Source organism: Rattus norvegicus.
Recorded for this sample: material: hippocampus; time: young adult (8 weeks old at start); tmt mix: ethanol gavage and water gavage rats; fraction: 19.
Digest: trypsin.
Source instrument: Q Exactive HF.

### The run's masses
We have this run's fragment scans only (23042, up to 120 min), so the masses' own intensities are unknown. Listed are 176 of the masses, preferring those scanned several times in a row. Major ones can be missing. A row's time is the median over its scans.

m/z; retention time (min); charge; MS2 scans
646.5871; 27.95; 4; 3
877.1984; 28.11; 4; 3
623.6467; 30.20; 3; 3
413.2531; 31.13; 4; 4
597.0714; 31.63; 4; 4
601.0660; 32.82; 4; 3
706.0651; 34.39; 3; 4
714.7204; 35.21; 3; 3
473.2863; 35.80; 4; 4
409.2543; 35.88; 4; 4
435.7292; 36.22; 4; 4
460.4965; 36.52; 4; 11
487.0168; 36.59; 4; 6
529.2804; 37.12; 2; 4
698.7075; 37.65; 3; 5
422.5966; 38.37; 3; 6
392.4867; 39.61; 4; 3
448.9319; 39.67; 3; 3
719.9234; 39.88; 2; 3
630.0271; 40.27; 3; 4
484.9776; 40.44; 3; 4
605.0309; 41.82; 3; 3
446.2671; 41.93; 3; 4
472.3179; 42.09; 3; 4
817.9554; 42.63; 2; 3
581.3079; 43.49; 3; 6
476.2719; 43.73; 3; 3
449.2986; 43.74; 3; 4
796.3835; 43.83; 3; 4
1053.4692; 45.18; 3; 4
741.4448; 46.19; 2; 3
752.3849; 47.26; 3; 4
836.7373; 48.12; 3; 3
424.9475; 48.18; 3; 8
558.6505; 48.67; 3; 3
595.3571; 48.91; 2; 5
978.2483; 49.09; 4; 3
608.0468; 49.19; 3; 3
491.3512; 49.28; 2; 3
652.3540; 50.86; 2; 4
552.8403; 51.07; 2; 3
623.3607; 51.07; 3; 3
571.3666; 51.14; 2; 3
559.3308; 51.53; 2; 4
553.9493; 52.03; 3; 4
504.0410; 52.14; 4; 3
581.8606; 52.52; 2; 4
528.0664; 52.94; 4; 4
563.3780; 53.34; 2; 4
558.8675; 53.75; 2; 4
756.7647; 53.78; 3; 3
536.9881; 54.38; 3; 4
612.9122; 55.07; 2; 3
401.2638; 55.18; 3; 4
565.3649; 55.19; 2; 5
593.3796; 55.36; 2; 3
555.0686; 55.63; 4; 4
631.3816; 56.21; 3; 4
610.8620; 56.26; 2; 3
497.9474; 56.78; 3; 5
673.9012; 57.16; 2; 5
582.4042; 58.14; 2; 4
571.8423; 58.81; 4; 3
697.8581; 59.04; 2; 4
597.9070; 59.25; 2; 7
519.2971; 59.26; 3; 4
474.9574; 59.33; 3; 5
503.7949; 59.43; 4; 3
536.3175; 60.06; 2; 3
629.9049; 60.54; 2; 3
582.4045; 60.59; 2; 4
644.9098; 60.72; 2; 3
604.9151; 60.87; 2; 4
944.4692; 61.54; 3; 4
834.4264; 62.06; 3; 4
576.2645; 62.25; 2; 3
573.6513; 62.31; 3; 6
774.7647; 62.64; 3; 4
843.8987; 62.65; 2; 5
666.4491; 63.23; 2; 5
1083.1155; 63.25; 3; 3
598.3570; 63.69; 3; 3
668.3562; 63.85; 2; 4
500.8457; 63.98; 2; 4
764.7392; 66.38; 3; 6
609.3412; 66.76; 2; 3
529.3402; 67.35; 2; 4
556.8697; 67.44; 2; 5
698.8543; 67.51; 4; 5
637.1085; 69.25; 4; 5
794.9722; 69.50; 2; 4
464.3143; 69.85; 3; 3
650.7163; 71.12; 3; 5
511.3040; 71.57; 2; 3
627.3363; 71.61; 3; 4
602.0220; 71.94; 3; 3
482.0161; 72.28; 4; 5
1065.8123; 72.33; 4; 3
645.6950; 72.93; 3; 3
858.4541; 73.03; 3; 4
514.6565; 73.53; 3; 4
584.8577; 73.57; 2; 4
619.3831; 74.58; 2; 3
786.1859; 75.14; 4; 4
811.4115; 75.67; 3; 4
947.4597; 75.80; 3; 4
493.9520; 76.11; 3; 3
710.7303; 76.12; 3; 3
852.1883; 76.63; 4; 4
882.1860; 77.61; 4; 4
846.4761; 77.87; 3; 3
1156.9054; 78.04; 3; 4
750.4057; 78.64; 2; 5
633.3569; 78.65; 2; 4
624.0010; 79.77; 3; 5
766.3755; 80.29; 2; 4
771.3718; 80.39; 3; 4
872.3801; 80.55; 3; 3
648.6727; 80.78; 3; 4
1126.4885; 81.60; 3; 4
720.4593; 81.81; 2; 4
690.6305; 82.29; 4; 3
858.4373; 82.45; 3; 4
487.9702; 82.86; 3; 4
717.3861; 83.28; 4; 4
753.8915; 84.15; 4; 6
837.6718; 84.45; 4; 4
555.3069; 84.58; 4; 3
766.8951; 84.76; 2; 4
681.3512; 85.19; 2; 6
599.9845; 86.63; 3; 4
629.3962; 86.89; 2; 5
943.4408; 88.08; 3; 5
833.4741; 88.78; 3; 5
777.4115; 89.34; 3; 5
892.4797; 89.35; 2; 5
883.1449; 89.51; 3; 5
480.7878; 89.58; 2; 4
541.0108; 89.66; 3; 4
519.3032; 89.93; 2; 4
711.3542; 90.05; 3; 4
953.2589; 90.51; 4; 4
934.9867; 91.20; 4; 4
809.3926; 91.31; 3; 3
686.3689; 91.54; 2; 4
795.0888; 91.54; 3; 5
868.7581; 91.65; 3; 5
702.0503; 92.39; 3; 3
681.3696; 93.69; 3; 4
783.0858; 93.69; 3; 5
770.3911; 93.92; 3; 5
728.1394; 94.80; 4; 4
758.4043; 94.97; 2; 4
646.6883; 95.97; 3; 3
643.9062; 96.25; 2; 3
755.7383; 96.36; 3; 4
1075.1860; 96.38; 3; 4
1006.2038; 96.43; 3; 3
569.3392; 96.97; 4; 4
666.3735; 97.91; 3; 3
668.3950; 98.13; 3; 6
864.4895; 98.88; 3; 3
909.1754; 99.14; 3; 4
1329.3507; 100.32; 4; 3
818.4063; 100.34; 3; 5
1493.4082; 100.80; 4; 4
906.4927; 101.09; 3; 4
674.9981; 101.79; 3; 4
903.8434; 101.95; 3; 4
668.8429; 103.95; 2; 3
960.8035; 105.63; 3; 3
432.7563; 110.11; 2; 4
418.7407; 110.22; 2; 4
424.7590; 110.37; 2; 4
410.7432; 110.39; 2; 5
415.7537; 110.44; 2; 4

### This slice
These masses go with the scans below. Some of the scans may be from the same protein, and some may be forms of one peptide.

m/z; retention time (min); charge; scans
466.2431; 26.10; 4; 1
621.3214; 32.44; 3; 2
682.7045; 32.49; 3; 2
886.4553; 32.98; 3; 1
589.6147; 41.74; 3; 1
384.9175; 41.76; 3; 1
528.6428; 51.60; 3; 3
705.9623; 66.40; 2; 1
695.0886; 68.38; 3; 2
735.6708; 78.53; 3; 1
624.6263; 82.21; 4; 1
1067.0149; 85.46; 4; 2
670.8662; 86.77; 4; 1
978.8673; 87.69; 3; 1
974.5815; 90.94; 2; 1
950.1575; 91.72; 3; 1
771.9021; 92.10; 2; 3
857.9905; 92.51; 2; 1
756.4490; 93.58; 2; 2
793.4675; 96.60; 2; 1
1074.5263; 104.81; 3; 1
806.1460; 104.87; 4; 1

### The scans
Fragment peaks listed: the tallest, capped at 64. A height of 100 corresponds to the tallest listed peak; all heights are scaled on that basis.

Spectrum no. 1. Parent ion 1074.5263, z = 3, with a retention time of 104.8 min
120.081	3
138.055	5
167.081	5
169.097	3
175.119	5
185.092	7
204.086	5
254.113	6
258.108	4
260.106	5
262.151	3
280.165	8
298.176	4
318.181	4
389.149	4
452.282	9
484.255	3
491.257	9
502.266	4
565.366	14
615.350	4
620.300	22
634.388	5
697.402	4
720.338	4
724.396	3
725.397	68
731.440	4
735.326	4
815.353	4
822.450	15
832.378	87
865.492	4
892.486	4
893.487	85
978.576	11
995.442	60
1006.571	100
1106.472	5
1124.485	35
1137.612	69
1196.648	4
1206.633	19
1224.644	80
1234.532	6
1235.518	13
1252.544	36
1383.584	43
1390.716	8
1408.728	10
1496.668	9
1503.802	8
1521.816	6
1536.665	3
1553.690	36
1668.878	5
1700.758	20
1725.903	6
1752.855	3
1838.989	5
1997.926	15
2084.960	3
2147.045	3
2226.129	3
Interpreted peaks:
* 120.08 = immonium F
* 167.08 = int SP-H2O
* 169.10 = int PA
* 175.12 = y1
* 185.09 = int SP
* 258.11 = int QE
* 260.11 = int MQ
* 262.15 = y2
* 280.17 = int PSL-H2O
* 298.18 = int PSL
* 318.18 = int LFG
* 389.15 = int MQE
* 452.28 = b1
* 491.26 = y4
* 502.27 = int PSLFG
* 565.37 = b2
* 615.35 = int PSLFGL
* 620.30 = y5
* 697.40 = a3
* 725.40 = b3
* 735.33 = y6
* 815.35 = y7-NH3
* 822.45 = b4
* 832.38 = y7
* 865.49 = a5
* 893.49 = b5
* 978.58 = a6
* 995.44 = y8
* 1006.57 = b6
* 1106.47 = y9-H2O
* 1124.49 = y9
* 1137.61 = b7
* 1196.65 = a8
* 1206.63 = b8-H2O
* 1224.64 = b8
* 1234.53 = y10-H2O
* 1235.52 = y10-NH3
* 1252.54 = y10
* 1383.58 = y11
* 1390.72 = b10-H2O
* 1408.73 = b10
* 1496.67 = y12
* 1503.80 = b11-H2O
* 1521.82 = b11
* 1536.67 = y13-NH3
* 1553.69 = y13
* 1668.88 = b12
* 1700.76 = y14
* 1725.90 = b13
* 1838.99 = b14
* 1997.93 = y17
* 2084.96 = y18
Potential peptides:
* (tmtpro)-FLC(cam)PAIMSPSLFGLMQEYPDEQTSR | 99%

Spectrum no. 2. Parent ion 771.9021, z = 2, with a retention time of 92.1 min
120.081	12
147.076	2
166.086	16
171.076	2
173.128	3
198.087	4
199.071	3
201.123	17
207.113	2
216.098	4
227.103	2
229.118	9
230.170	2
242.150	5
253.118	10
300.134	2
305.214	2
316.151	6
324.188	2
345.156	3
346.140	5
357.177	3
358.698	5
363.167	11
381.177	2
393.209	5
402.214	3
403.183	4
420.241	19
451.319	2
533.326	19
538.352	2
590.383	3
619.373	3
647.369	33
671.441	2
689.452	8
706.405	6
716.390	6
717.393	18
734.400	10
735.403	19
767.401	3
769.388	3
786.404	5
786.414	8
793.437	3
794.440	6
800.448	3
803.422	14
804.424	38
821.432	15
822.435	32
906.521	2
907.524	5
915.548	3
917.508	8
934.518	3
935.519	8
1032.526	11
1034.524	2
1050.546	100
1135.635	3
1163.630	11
Interpreted peaks:
* 120.08 = immonium F
* 166.09 = y1
* 253.12 = y2
* 305.21 = whole tag
* 316.15 = int SID
* 357.18 = int DLQ
* 363.17 = y3-H2O
* 381.18 = y3
* 403.18 = int SSID
* 420.24 = b1
* 533.33 = b2
* 619.37 = a3
* 647.37 = b3
* 706.41 = a4
* 716.39 = b4-H2O
* 734.40 = b4
* 793.44 = a5
* 803.42 = b5-H2O
* 821.43 = b5
* 906.52 = a6
* 934.52 = b6
* 1032.53 = b7-NH3
Potential peptides:
* (tmtpro)-DLNSSIDLQSF | 99%

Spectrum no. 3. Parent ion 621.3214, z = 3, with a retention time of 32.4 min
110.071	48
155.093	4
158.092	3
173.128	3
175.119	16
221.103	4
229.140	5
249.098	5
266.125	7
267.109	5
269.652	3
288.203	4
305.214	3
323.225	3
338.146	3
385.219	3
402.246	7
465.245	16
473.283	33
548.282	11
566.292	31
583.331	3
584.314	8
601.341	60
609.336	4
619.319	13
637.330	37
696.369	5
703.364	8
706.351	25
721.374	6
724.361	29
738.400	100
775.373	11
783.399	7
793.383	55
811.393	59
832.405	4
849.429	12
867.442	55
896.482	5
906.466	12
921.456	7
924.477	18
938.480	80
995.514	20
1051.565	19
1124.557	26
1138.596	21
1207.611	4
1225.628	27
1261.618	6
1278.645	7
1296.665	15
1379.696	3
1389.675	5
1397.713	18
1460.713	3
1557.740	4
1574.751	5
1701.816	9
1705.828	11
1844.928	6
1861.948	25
Interpreted peaks:
* 110.07 = immonium H
* 158.09 = y1-NH3
* 175.12 = y1
* 249.10 = int EH-H2O
* 266.13 = int HQ
* 267.11 = int EH
* 288.20 = y2
* 305.21 = whole tag
* 338.15 = int AEH
* 385.22 = y3-NH3
* 402.25 = y3
* 465.25 = b1
* 473.28 = y4
* 548.28 = b2-H2O
* 566.29 = b2
* 584.31 = y5-NH3
* 601.34 = y5
* 609.34 = a3
* 619.32 = b3-H2O
* 637.33 = b3
* 696.37 = a4
* 706.35 = b4-H2O
* 721.37 = y6-NH3
* 724.36 = b4
* 738.40 = y6
* 783.40 = a5
* 793.38 = b5-H2O
* 811.39 = b5
* 849.43 = y7-H2O
* 867.44 = y7
* 896.48 = a6
* 906.47 = b6-H2O
* 921.46 = y8-NH3
* 924.48 = b6
* 938.48 = y8
* 995.51 = b7
* 1051.57 = y9
* 1124.56 = b8
* 1138.60 = y10
* 1207.61 = y11-H2O
* 1225.63 = y11
* 1261.62 = b9
* 1278.65 = y12-H2O
* 1296.67 = y12
* 1379.70 = y13-H2O
* 1389.68 = b10
* 1397.71 = y13
* 1460.71 = b11
* 1557.74 = b12-NH3
* 1574.75 = b12
* 1861.95 = parent
Potential peptides:
* (tmtpro)-C(cam)TASSLAEHQANLR | 99%

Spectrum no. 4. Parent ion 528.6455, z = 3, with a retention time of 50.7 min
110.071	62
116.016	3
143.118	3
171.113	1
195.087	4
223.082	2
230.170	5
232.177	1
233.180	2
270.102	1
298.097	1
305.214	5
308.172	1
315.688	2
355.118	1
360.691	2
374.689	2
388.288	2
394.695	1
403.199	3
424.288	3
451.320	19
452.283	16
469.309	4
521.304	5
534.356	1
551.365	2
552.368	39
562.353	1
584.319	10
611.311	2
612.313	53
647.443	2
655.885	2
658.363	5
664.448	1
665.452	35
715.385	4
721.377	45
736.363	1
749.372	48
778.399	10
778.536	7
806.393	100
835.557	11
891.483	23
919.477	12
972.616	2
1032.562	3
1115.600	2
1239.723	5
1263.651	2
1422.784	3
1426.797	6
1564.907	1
Interpreted peaks:
* 110.07 = immonium H
* 143.12 = int GI-CO
* 171.11 = int GI
* 195.09 = int HG
* 270.10 = int C(cam)H-CO
* 298.10 = int C(cam)H
* 305.21 = whole tag
* 308.17 = int HGI
* 355.12 = int C(cam)HG
* 394.70 = b4-H2O²⁺
* 424.29 = a1
* 451.32 = y1
* 452.28 = b1
* 534.36 = y2-H2O
* 552.37 = y2
* 584.32 = a2
* 612.31 = b2
* 647.44 = y3-H2O
* 665.45 = y3
* 721.38 = a3
* 749.37 = b3
* 778.40 = a4
* 778.54 = y4
* 806.39 = b4
* 835.56 = y5
* 891.48 = a5
* 919.48 = b5
* 972.62 = y6
* 1032.56 = b6
* 1115.60 = b7-H2O
Potential peptides:
* (tmtpro)-FC(cam)HGILTK(tmtpro) | 99%

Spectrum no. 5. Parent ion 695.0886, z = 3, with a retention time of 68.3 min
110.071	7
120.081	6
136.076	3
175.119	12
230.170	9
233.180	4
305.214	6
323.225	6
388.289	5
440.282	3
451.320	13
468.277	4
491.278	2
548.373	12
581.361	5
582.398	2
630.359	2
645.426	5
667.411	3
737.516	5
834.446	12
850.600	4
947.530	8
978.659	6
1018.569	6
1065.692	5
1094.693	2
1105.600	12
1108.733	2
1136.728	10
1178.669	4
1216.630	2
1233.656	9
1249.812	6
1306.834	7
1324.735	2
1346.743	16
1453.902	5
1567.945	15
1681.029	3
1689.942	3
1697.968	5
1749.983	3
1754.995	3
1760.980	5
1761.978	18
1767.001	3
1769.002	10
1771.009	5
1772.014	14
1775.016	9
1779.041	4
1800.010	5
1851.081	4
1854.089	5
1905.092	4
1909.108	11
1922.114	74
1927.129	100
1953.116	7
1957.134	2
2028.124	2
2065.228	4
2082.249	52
Interpreted peaks:
* 120.08 = immonium F
* 175.12 = y1
* 305.21 = whole tag
* 630.36 = y5
* 737.52 = b1
* 834.45 = y7
* 850.60 = b2
* 947.53 = y8
* 978.66 = b3
* 1018.57 = y9
* 1065.69 = b4
* 1105.60 = y10
* 1108.73 = a5
* 1136.73 = b5
* 1216.63 = y11-NH3
* 1233.66 = y11
* 1249.81 = b6
* 1306.83 = b7
* 1346.74 = y12
* 1453.90 = b8
* 1567.95 = b9
* 1681.03 = b10
Potential peptides:
* (tmtpro)-K(tmtpro)LQSAIGFNIVER | 99%

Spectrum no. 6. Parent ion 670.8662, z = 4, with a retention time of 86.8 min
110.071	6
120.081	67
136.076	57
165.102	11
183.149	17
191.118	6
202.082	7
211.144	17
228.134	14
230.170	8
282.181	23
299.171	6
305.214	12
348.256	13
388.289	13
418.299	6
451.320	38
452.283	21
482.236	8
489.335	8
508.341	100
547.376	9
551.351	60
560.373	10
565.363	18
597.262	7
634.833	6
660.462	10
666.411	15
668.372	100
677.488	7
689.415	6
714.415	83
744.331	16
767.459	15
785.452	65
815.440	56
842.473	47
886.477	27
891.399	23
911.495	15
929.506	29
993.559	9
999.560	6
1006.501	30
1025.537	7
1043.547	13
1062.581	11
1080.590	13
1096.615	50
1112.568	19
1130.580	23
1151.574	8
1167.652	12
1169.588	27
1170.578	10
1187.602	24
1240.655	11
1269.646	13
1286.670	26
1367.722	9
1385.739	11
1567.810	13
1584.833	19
Interpreted peaks:
* 120.08 = immonium F
* 136.08 = immonium Y
* 183.15 = int PL-CO
* 202.08 = int SN
* 211.14 = int PL
* 228.13 = int VQ
* 282.18 = int APL
* 299.17 = int VQA
* 305.21 = whole tag
* 451.32 = y1
* 452.28 = b1
* 508.34 = y2
* 551.35 = b2
* 668.37 = y3
* 714.42 = b3
* 785.45 = b4
* 815.44 = y4
* 842.47 = b5
* 886.48 = y5
* 911.50 = b6-H2O
* 929.51 = b6
* 999.56 = y6
* 1025.54 = b7-H2O
* 1043.55 = b7
* 1096.62 = y7
* 1112.57 = b8-H2O
* 1130.58 = b8
* 1167.65 = y8
* 1169.59 = b9-H2O
* 1170.58 = b9-NH3
* 1187.60 = b9
* 1269.65 = b10-NH3
* 1286.67 = b10
* 1367.72 = b11-H2O
* 1385.74 = b11
* 1567.81 = b13-NH3
* 1584.83 = b13
Potential peptides:
* (tmtpro)-FVYAGSNSGVVQAPLAFC(cam)GK(tmtpro) | 99%

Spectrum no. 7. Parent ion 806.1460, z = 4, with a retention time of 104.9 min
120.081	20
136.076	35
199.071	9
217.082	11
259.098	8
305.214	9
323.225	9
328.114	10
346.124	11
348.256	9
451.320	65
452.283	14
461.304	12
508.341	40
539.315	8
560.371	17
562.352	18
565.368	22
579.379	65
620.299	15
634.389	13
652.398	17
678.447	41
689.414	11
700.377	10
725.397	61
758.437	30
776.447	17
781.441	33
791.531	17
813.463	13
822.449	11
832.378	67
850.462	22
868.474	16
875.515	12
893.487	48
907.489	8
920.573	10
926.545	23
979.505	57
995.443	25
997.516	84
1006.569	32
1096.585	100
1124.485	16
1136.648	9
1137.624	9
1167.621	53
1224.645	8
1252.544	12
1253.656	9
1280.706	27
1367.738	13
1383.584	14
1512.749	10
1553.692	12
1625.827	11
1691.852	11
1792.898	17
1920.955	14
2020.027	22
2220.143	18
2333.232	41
Same neutral mass as scan 1, in a different charge state and at about the same time. Recurring here: that scan's b8, y5, y7, y8, y9, y10, y11 and y13.
Interpreted peaks:
* 120.08 = immonium F
* 136.08 = immonium Y
* 305.21 = whole tag
* 452.28 = b1
* 565.37 = b2
* 620.30 = y5
* 725.40 = b3
* 822.45 = b4
* 832.38 = y7
* 893.49 = b5
* 995.44 = y8
* 1006.57 = b6
* 1124.49 = y9
* 1224.65 = b8
* 1252.54 = y10
* 1383.58 = y11
* 1553.69 = y13
Potential peptides:
* (tmtpro)-FLC(cam)PAIMSPSLFGLMQEYPDEQTSR | 99%
Likely also present: (tmtpro)-AYLESEVAISEELVQK(tmtpro), charge 3, m/z 806.12; its peaks: y1 451.32, b2 539.32, y2 579.38, b3 652.40, y3 678.45, b4 781.44, y4 791.53, b5 868.47, y5 920.57, b6 997.52, b7 1096.59, y7 1136.65, b8 1167.62, b9 1280.71, b10 1367.74, b12 1625.83

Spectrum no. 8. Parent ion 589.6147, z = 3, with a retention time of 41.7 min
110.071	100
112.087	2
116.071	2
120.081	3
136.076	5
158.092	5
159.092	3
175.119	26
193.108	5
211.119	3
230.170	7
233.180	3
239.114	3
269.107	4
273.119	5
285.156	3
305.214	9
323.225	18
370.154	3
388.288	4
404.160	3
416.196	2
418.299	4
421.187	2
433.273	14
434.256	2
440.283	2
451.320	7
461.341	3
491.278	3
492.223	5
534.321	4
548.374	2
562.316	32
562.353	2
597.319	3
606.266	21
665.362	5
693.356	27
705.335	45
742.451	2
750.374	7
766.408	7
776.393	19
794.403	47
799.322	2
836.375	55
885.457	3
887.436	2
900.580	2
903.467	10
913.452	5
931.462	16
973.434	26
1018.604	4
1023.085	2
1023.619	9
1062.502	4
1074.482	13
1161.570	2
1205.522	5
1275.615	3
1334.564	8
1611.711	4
Interpreted peaks:
* 110.07 = immonium H
* 112.09 = immonium R-NH3
* 158.09 = y1-NH3
* 175.12 = y1
* 211.12 = int TH-CO
* 239.11 = int TH
* 269.11 = int HM
* 273.12 = y2-NH3
* 285.16 = int VNA
* 305.21 = whole tag
* 370.15 = int MTH
* 404.16 = y3-NH3
* 416.20 = int MVNA
* 421.19 = y3
* 433.27 = b1
* 492.22 = y4
* 534.32 = a2
* 562.32 = b2
* 606.27 = y5
* 665.36 = a3
* 693.36 = b3
* 705.34 = y6
* 766.41 = a4
* 776.39 = b4-H2O
* 794.40 = b4
* 836.38 = y7
* 903.47 = a5
* 913.45 = b5-H2O
* 931.46 = b5
* 973.43 = y8
* 1062.50 = b6
* 1074.48 = y9
* 1161.57 = b7
* 1205.52 = y10
* 1275.62 = b8
* 1334.56 = y11
Potential peptides:
* (tmtpro)-QEMTHMVNAMDR | 99%

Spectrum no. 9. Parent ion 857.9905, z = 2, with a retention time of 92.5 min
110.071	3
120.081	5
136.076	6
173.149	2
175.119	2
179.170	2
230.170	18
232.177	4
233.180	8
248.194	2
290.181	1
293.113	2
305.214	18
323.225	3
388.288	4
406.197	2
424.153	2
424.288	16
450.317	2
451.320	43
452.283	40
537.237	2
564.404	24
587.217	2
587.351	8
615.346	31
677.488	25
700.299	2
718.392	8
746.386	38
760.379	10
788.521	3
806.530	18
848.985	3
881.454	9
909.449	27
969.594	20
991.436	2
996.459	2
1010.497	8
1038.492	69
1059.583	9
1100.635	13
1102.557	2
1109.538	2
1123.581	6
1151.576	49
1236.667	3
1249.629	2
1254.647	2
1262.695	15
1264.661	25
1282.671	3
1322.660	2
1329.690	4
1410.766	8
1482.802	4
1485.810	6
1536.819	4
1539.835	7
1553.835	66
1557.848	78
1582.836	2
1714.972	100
Interpreted peaks:
* 120.08 = immonium F
* 136.08 = immonium Y
* 293.11 = int YE
* 305.21 = whole tag
* 406.20 = int YEL
* 424.15 = int MYE
* 424.29 = a1
* 451.32 = y1
* 452.28 = b1
* 537.24 = int MYEL
* 564.40 = y2
* 587.22 = int YMYE
* 587.35 = a2
* 615.35 = b2
* 677.49 = y3
* 718.39 = a3
* 746.39 = b3
* 788.52 = y4-H2O
* 806.53 = y4
* 848.99 = parent-H2O²⁺
* 881.45 = a4
* 909.45 = b4
* 969.59 = y5
* 1010.50 = a5
* 1038.49 = b5
* 1100.64 = y6
* 1123.58 = a6
* 1151.58 = b6
* 1236.67 = a7
* 1264.66 = b7
* 1714.97 = parent
Potential peptides:
* (tmtpro)-FYMYELLK(tmtpro) | 85%
* (tmtpro)-FYMYEILK(tmtpro) | 15%

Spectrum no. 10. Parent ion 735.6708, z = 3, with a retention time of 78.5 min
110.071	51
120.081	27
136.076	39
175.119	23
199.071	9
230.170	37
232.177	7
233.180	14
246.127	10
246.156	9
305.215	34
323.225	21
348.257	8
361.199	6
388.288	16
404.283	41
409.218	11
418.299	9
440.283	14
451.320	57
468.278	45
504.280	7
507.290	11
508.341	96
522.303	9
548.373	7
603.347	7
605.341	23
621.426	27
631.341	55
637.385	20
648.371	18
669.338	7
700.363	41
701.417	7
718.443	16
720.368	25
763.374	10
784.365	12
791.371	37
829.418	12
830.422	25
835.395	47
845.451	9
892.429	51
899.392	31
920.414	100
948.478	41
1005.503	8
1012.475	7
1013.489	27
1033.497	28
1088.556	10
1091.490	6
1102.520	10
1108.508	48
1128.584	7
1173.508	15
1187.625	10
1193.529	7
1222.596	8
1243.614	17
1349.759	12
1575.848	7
Interpreted peaks:
* 136.08 = immonium Y
* 175.12 = y1
* 246.16 = y2
* 305.22 = whole tag
* 409.22 = y3
* 440.28 = a1
* 468.28 = b1
* 522.30 = y4
* 603.35 = a2
* 605.34 = y5-CH4SO
* 631.34 = b2
* 669.34 = y5
* 720.37 = y6-CH4SO
* 763.37 = a3
* 784.37 = y6
* 791.37 = b3
* 835.40 = y7-CH4SO
* 899.39 = y7
* 920.41 = b4
* 948.48 = y8-CH4SO
* 1005.50 = a5
* 1012.48 = y8
* 1033.50 = b5
* 1108.51 = y9-CH4SO
* 1193.53 = b6
Potential peptides:
* (tmtpro)-YYC(cam)ELC(cam)LDDM(ox)LYAR | 99%

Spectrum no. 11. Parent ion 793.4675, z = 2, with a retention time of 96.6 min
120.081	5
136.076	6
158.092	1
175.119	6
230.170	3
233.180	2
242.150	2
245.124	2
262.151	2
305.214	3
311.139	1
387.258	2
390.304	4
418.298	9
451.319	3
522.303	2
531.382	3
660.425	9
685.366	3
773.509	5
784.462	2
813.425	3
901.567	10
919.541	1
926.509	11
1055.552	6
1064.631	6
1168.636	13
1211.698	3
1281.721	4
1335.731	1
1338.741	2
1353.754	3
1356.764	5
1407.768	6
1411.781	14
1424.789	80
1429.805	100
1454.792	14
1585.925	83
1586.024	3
Interpreted peaks:
* 120.08 = immonium F
* 136.08 = immonium Y
* 158.09 = y1-NH3
* 175.12 = y1
* 245.12 = y2-NH3
* 262.15 = y2
* 305.21 = whole tag
* 390.30 = a1
* 418.30 = b1
* 522.30 = y4
* 531.38 = b2
* 660.43 = b3
* 685.37 = y5
* 773.51 = b4
* 784.46 = parent-H2O²⁺
* 813.43 = y6
* 901.57 = b5
* 926.51 = y7
* 1055.55 = y8
* 1064.63 = b6
* 1168.64 = y9
* 1211.70 = b7
* 1585.93 = parent
Potential peptides:
* (tmtpro)-LLELQYFISR | 99%

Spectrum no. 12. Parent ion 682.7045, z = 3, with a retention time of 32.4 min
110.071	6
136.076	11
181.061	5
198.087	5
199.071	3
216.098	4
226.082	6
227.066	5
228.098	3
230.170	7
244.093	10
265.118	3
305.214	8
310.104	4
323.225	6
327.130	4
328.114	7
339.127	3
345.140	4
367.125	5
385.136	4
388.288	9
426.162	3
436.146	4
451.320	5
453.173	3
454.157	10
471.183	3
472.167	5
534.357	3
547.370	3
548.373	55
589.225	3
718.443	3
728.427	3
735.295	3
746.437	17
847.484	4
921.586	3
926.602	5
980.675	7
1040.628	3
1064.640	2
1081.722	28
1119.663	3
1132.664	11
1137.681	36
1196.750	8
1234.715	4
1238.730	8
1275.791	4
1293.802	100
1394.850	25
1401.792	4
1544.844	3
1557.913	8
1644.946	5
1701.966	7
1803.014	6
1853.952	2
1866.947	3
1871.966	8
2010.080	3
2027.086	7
Interpreted peaks:
* 136.08 = immonium Y
* 216.10 = a2
* 226.08 = b2-H2O
* 227.07 = b2-NH3
* 244.09 = b2
* 265.12 = int YT
* 305.21 = whole tag
* 327.13 = b3-H2O
* 328.11 = b3-NH3
* 345.14 = b3
* 385.14 = b4-NH3
* 451.32 = y1
* 471.18 = b5-H2O
* 472.17 = b5-NH3
* 534.36 = int TK(tmtpro)
* 548.37 = y2
* 735.30 = b7-H2O
* 746.44 = int PDTK(tmtpro)
* 980.68 = y3
* 1081.72 = y4
* 1196.75 = y5
* 1275.79 = y6-H2O
* 1293.80 = y6
* 1394.85 = y7
* 1557.91 = y8
* 1644.95 = y9
* 1701.97 = y10
* 1803.01 = y11
Potential peptides:
* QDTGSYTPDTK(tmtpro)PK(tmtpro) | 99%

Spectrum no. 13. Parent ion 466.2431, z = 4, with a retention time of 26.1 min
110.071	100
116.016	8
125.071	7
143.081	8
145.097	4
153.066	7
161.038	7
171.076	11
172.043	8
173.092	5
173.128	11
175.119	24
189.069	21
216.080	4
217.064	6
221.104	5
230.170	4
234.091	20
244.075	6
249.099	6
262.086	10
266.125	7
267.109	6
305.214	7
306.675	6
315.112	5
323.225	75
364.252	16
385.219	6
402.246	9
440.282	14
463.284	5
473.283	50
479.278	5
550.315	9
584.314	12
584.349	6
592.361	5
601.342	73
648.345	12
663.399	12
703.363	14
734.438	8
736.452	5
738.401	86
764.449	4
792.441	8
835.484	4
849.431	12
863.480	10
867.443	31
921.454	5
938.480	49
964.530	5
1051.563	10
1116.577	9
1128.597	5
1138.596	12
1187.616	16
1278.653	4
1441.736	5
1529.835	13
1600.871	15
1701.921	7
Same neutral mass as scan 3, in a different charge state, but 6 min earlier. The peaks in common include scan 3's y3, y4, y5, y6, y7, y8, y9 and y10.
Interpreted peaks:
* 110.07 = immonium H
* 145.10 = int TA-CO
* 173.09 = int TA
* 175.12 = y1
* 249.10 = int EH-H2O
* 266.13 = int HQ
* 267.11 = int EH
* 305.21 = whole tag
* 385.22 = y3-NH3
* 402.25 = y3
* 473.28 = y4
* 584.31 = y5-NH3
* 601.34 = y5
* 738.40 = y6
* 849.43 = y7-H2O
* 867.44 = y7
* 921.45 = y8-NH3
* 938.48 = y8
* 1051.56 = y9
* 1138.60 = y10
* 1278.65 = y12-H2O
Potential peptides:
* (tmtpro)-C(cam)TASSLAEHQANLR | 99%

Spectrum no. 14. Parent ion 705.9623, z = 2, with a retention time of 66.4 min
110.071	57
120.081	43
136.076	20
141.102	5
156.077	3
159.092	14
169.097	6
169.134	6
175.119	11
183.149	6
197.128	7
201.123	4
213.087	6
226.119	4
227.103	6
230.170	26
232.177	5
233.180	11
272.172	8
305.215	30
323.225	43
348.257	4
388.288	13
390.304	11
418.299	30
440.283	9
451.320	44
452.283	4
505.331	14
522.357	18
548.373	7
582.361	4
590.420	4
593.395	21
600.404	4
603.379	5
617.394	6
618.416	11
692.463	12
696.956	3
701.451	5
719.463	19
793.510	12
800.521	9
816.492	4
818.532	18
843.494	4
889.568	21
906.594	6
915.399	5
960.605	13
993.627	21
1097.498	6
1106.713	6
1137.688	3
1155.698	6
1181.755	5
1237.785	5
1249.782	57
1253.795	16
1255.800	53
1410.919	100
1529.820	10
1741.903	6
Interpreted peaks:
* 305.22 = whole tag
* 390.30 = a1
* 418.30 = b1
* 451.32 = y1
* 505.33 = b2
* 522.36 = y2
* 590.42 = a3
* 593.40 = y3
* 600.40 = b3-H2O
* 618.42 = b3
* 692.46 = y4
* 696.96 = parent-H2O²⁺
* 701.45 = b4-H2O
* 719.46 = b4
* 793.51 = y5
* 800.52 = b5-H2O
* 818.53 = b5
* 889.57 = b6
* 906.59 = y6
* 960.61 = b7
* 993.63 = y7
* 1410.92 = parent
Potential peptides:
* (tmtpro)-ISLTVAAK(tmtpro) | 99%

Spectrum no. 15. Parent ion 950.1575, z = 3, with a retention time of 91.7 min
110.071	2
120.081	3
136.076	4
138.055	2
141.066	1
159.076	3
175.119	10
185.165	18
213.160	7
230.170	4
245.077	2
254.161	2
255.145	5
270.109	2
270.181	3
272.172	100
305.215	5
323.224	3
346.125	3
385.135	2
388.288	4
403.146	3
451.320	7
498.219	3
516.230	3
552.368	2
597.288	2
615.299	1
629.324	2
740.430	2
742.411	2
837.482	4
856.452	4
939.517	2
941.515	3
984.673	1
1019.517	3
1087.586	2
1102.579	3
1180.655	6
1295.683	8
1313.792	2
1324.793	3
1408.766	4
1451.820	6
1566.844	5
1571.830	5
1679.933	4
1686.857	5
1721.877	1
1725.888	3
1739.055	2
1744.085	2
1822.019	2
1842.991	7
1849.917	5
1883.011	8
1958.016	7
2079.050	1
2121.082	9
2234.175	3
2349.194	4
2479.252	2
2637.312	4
Interpreted peaks:
* 136.08 = immonium Y
* 141.07 = int GT-H2O
* 159.08 = int GT
* 175.12 = y1
* 185.17 = a2
* 213.16 = b2
* 245.08 = int ED
* 254.16 = y2-H2O
* 255.15 = y2-NH3
* 270.18 = b3
* 272.17 = y2
* 305.22 = whole tag
* 346.13 = int TED
* 403.15 = int GTED
* 597.29 = b6-H2O
* 615.30 = b6
* 629.32 = y5
* 742.41 = y6
* 856.45 = y7
* 1019.52 = y8
* 1451.82 = y9
* 1566.84 = y10
* 1679.93 = y11
* 1842.99 = y12
* 1958.02 = y13
* 2121.08 = y14
* 2234.18 = y15
* 2349.19 = b17
Potential peptides:
* VLGTEDLYDYIDK(tmtpro)YNIELDPR | 99%

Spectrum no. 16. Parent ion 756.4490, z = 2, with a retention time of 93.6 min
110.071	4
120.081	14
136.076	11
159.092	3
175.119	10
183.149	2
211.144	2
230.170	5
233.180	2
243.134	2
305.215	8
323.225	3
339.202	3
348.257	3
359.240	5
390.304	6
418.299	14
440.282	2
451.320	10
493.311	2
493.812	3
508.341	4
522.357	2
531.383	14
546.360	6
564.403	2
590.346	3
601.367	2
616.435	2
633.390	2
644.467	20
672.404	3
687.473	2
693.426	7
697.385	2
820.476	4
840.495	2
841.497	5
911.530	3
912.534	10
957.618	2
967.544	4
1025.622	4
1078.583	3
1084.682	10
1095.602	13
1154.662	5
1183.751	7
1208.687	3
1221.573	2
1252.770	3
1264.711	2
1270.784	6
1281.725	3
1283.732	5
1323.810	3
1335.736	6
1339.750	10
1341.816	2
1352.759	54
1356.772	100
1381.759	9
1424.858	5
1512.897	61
Interpreted peaks:
* 120.08 = immonium F
* 175.12 = y1
* 305.22 = whole tag
* 359.24 = y3
* 390.30 = a1
* 418.30 = b1
* 546.36 = b2
* 601.37 = y5
* 672.40 = y6
* 693.43 = b3
* 840.50 = b4
* 911.53 = b5
Potential peptides:
* (tmtpro)-IQFFAIEIAR | 90%

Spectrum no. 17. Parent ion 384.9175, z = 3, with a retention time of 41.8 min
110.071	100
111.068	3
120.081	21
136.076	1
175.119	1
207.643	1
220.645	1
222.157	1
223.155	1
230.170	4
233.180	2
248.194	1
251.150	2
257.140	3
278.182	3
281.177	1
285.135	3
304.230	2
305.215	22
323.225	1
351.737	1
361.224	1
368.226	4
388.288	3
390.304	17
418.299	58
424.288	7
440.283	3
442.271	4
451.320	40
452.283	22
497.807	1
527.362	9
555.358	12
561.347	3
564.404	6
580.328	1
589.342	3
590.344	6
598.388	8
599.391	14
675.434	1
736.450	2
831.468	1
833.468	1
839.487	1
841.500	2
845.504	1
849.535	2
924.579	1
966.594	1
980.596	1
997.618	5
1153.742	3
Interpreted peaks: none
Potential peptides: unassigned

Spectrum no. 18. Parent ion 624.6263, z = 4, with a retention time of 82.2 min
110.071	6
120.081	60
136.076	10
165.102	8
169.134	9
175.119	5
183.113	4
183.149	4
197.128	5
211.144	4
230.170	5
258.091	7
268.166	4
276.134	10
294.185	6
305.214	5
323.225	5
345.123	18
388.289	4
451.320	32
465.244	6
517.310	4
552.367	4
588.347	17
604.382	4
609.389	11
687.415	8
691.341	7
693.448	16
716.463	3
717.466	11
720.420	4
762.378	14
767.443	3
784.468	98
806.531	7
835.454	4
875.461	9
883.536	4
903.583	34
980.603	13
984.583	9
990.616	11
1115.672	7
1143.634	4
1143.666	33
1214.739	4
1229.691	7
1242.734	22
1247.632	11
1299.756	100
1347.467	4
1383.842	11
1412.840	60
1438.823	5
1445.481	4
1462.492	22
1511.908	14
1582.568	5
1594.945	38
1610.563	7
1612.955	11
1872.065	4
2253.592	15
Interpreted peaks:
* 136.08 = immonium Y
* 169.13 = int VP-CO
* 175.12 = y1
* 197.13 = int VP
* 268.17 = int PVA
* 305.21 = whole tag
* 517.31 = y5
* 588.35 = y6
* 687.42 = y7
* 767.44 = y8-NH3
* 784.47 = y8
* 883.54 = y9
* 980.60 = b4
* 984.58 = y10
* 1115.67 = a5
* 1143.67 = b5
* 1214.74 = a6
* 1242.73 = b6
* 1299.76 = b7
* 1412.84 = b8
* 1511.91 = b9
* 1594.95 = b10-H2O
* 1612.96 = b10
Potential peptides:
* (tmtpro)-DK(tmtpro)AGYVGLVTVPVATLAGR | 99%

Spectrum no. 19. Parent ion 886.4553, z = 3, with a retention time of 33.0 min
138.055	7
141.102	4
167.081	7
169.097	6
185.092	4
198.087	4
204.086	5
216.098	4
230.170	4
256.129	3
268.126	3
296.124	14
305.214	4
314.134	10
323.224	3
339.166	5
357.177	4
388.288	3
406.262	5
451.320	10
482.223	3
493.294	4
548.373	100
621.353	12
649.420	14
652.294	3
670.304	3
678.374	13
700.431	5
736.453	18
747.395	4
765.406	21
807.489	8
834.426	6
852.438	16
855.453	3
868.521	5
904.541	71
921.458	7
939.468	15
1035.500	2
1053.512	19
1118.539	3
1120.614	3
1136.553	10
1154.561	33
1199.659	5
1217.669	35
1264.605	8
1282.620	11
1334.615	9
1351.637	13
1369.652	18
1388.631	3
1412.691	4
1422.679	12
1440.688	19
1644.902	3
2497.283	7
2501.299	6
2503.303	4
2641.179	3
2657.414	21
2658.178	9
Interpreted peaks:
* 141.10 = int AP-CO
* 167.08 = int PS-H2O
* 169.10 = int AP
* 185.09 = int PS
* 198.09 = int SQ-H2O
* 216.10 = int SQ
* 256.13 = int SAP
* 296.12 = int PSE-H2O
* 305.21 = whole tag
* 314.13 = int PSE
* 357.18 = int PAST
* 406.26 = b1
* 451.32 = y1
* 482.22 = int PSEPA
* 493.29 = b2
* 548.37 = y2
* 621.35 = b3
* 649.42 = y3
* 678.37 = b4
* 736.45 = y4
* 747.40 = b5-H2O
* 765.41 = b5
* 807.49 = y5
* 834.43 = b6-H2O
* 852.44 = b6
* 904.54 = y6
* 921.46 = b7-H2O
* 939.47 = b7
* 1035.50 = b8-H2O
* 1053.51 = b8
* 1120.61 = y8
* 1136.55 = b9-H2O
* 1154.56 = b9
* 1199.66 = y9-H2O
* 1217.67 = y9
* 1264.61 = b10-H2O
* 1282.62 = b10
* 1351.64 = b11-H2O
* 1369.65 = b11
* 1412.69 = a12
* 1422.68 = b12-H2O
* 1440.69 = b12
Potential peptides:
* (tmtpro)-TSQGSSSNTQSAPSEPASTPK(tmtpro) | 99%

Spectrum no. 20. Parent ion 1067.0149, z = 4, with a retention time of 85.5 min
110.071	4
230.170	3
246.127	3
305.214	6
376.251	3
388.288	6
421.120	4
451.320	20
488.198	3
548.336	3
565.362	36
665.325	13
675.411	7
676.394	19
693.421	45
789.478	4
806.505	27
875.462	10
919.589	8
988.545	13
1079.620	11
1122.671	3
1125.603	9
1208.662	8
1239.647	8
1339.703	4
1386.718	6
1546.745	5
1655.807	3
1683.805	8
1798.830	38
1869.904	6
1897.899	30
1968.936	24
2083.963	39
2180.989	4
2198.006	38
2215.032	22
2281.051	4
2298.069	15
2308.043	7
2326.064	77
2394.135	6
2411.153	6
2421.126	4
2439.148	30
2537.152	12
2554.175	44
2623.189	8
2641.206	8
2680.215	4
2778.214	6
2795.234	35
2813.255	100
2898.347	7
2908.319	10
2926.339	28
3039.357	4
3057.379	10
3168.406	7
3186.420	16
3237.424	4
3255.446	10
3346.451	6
Interpreted peaks:
* 110.07 = immonium H
* 305.21 = whole tag
* 376.25 = b1
* 421.12 = int MEC(cam)
* 451.32 = y1
* 548.34 = y2-NH3
* 565.36 = y2
* 665.33 = b3
* 675.41 = y3-H2O
* 676.39 = y3-NH3
* 693.42 = y3
* 789.48 = y4-NH3
* 806.51 = y4
* 875.46 = b5
* 919.59 = y5
* 988.55 = b6
* 1079.62 = y6
* 1125.60 = b7
* 1208.66 = y7
* 1239.65 = b8
* 1339.70 = y8
* 1386.72 = b9
* 1546.75 = b10
* 1655.81 = a11
* 1683.81 = b11
* 1798.83 = b12
* 1869.90 = a13
* 1897.90 = b13
* 1968.94 = b14
* 2083.96 = b15
* 2180.99 = b16-NH3
* 2198.01 = b16
* 2298.07 = a17
* 2308.04 = b17-H2O
* 2326.06 = b17
* 2411.15 = a18
* 2421.13 = b18-H2O
* 2439.15 = b18
* 2537.15 = b19-NH3
* 2554.18 = b19
* 2623.19 = b20-H2O
* 2641.21 = b20
* 2680.22 = b21-H2O
* 2795.23 = b22-H2O
* 2813.26 = b22
* 2898.35 = a23
* 2908.32 = b23-H2O
* 2926.34 = b23
* 3039.36 = b24-H2O
* 3057.38 = b24
* 3168.41 = b25-H2O
* 3186.42 = b25
* 3346.45 = b26
Potential peptides:
* (tmtpro)-AC(cam)EPIIHNFC(cam)HDVADNQIDSGDLMEC(cam)LIQNK(tmtpro) | 99%

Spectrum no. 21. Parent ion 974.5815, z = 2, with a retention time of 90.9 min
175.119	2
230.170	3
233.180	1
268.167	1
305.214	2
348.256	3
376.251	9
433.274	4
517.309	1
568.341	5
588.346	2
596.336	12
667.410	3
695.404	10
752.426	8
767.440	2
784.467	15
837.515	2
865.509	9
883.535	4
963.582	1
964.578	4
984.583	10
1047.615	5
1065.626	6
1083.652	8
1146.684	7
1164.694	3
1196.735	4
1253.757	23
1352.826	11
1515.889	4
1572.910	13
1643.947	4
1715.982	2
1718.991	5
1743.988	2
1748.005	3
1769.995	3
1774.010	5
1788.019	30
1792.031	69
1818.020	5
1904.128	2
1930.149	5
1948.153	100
Compared with scan 18, the neutral mass is about 547.33 Da lighter. Recurring here: scan 18's y1, y5, y6, y8, y9 and y10. Shifted by that mass: that scan's b4 to 433.27 (b2 here), b5 to 596.34 (b3 here), b6 to 695.40 (b4 here), b7 to 752.43 (b5 here), b8 to 865.51 (b6 here).
Interpreted peaks:
* 175.12 = y1
* 268.17 = int PVA
* 305.21 = whole tag
* 348.26 = a1
* 376.25 = b1
* 433.27 = b2
* 517.31 = y5
* 568.34 = a3
* 588.35 = y6
* 596.34 = b3
* 667.41 = a4
* 695.40 = b4
* 752.43 = b5
* 767.44 = y8-NH3
* 784.47 = y8
* 837.52 = a6
* 865.51 = b6
* 883.54 = y9
* 964.58 = b7
* 984.58 = y10
* 1047.62 = b8-H2O
* 1065.63 = b8
* 1083.65 = y11
* 1146.68 = b9-H2O
* 1164.69 = b9
* 1196.74 = y12
* 1253.76 = y13
* 1352.83 = y14
* 1515.89 = y15
* 1572.91 = y16
* 1948.15 = parent
Potential peptides:
* (tmtpro)-AGYVGLVTVPVATLAGR | 99%

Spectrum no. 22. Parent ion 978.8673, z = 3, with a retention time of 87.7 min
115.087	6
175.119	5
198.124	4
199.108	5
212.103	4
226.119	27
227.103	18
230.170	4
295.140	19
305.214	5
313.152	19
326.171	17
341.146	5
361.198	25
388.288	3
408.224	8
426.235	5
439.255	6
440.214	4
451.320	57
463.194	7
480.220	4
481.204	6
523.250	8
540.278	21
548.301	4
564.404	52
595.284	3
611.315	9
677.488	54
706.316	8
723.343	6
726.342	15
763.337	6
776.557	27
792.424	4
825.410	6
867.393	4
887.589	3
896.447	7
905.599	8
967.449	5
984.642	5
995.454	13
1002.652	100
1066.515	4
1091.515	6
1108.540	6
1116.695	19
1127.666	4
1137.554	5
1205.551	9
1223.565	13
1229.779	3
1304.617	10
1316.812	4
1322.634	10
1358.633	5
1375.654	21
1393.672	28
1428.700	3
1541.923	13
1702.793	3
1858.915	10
Interpreted peaks:
* 198.12 = int PQ-CO
* 199.11 = int PE-CO
* 212.10 = int NP
* 226.12 = int PQ
* 227.10 = int PE
* 295.14 = int SPQ-H2O
* 305.21 = whole tag
* 313.15 = int SPQ
* 326.17 = int PEV
* 341.15 = int NPE
* 426.24 = int PQSL
* 439.26 = int PEVL
* 440.21 = int NPEV
* 451.32 = y1
* 480.22 = b5-H2O
* 481.20 = b5-NH3
* 540.28 = int PQSLN
* 564.40 = y2
* 595.28 = b6
* 611.32 = int PQGSQL
* 677.49 = y3
* 706.32 = b7-NH3
* 723.34 = b7
* 763.34 = b8-NH3
* 776.56 = y4
* 867.39 = b9
* 887.59 = y5-H2O
* 905.60 = y5
* 984.64 = y6-H2O
* 995.45 = b10
* 1002.65 = y6
* 1091.52 = b11-NH3
* 1108.54 = b11
* 1116.70 = y7
* 1205.55 = b12-H2O
* 1223.57 = b12
* 1229.78 = y8
* 1304.62 = b13-H2O
* 1316.81 = y9
* 1322.63 = b13
* 1375.65 = b14-H2O
* 1393.67 = b14
* 1541.92 = y11
Potential peptides:
* QQGPSPQGSQLDVAPQSLNPEVLLK(tmtpro) | 99%

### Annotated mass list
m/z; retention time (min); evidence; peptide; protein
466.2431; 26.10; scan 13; (tmtpro)-C(cam)TASSLAEHQANLR; Syngap1
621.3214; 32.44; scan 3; (tmtpro)-C(cam)TASSLAEHQANLR; Syngap1
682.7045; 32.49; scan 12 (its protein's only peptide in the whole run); QDTGSYTPDTK(tmtpro)PK(tmtpro); Mlc1 (rests on one peptide)
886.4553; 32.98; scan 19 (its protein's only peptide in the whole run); (tmtpro)-TSQGSSSNTQSAPSEPASTPK(tmtpro); Zmynd8 (rests on one peptide)
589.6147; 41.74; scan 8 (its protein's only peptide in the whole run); (tmtpro)-QEMTHMVNAMDR; Ptprk (rests on one peptide)
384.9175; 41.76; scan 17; unknown; -
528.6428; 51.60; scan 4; (tmtpro)-FC(cam)HGILTK(tmtpro); Glg1
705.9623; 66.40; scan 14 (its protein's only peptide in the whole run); (tmtpro)-ISLTVAAK(tmtpro); Retreg1 (rests on one peptide)
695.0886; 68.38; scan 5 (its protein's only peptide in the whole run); (tmtpro)-K(tmtpro)LQSAIGFNIVER; Amz2 (rests on one peptide)
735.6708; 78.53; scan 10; (tmtpro)-YYC(cam)ELC(cam)LDDM(ox)LYAR; Syngap1
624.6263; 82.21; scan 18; (tmtpro)-DK(tmtpro)AGYVGLVTVPVATLAGR; Syngap1
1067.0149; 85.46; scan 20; (tmtpro)-AC(cam)EPIIHNFC(cam)HDVADNQIDSGDLMEC(cam)LIQNK(tmtpro); Glg1
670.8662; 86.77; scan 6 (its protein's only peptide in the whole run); (tmtpro)-FVYAGSNSGVVQAPLAFC(cam)GK(tmtpro); Sema4d (rests on one peptide)
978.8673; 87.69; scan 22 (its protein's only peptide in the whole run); QQGPSPQGSQLDVAPQSLNPEVLLK(tmtpro); Bcl2l13 (rests on one peptide)
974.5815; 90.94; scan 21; (tmtpro)-AGYVGLVTVPVATLAGR; Syngap1
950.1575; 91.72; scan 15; VLGTEDLYDYIDK(tmtpro)YNIELDPR; Csnk2a1
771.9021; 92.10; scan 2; (tmtpro)-DLNSSIDLQSF; Syngap1
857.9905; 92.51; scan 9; (tmtpro)-FYMYELLK(tmtpro); Csnk2a1
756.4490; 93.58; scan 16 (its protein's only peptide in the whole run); (tmtpro)-IQFFAIEIAR; RGD1562502 protein (B2RYV5) (rests on one peptide)
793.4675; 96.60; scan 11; (tmtpro)-LLELQYFISR; Glg1
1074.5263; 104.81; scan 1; (tmtpro)-FLC(cam)PAIMSPSLFGLMQEYPDEQTSR; Syngap1
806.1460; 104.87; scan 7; (tmtpro)-FLC(cam)PAIMSPSLFGLMQEYPDEQTSR; Syngap1

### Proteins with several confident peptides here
- Scans 1, 2, 3, 7, 10, 13, 18 and 21: 6 peptides of Ras/Rap GTPase-activating protein SynGAP (Syngap1, Q9QUH6). These scans cover residues 280-293, 338-356, 531-544, 597-621 and 762-772 of its 1308 residues.
- Scans 4, 11 and 20: 3 peptides of Golgi apparatus protein 1 (Glg1, Q62638). These scans cover residues 538-547, 687-717 and 941-948 of its 1171 residues.
- Scans 9 and 15: 2 peptides of Casein kinase II subunit alpha (Csnk2a1, P19139). These scans cover residues 135-142 and 248-268 of its 391 residues.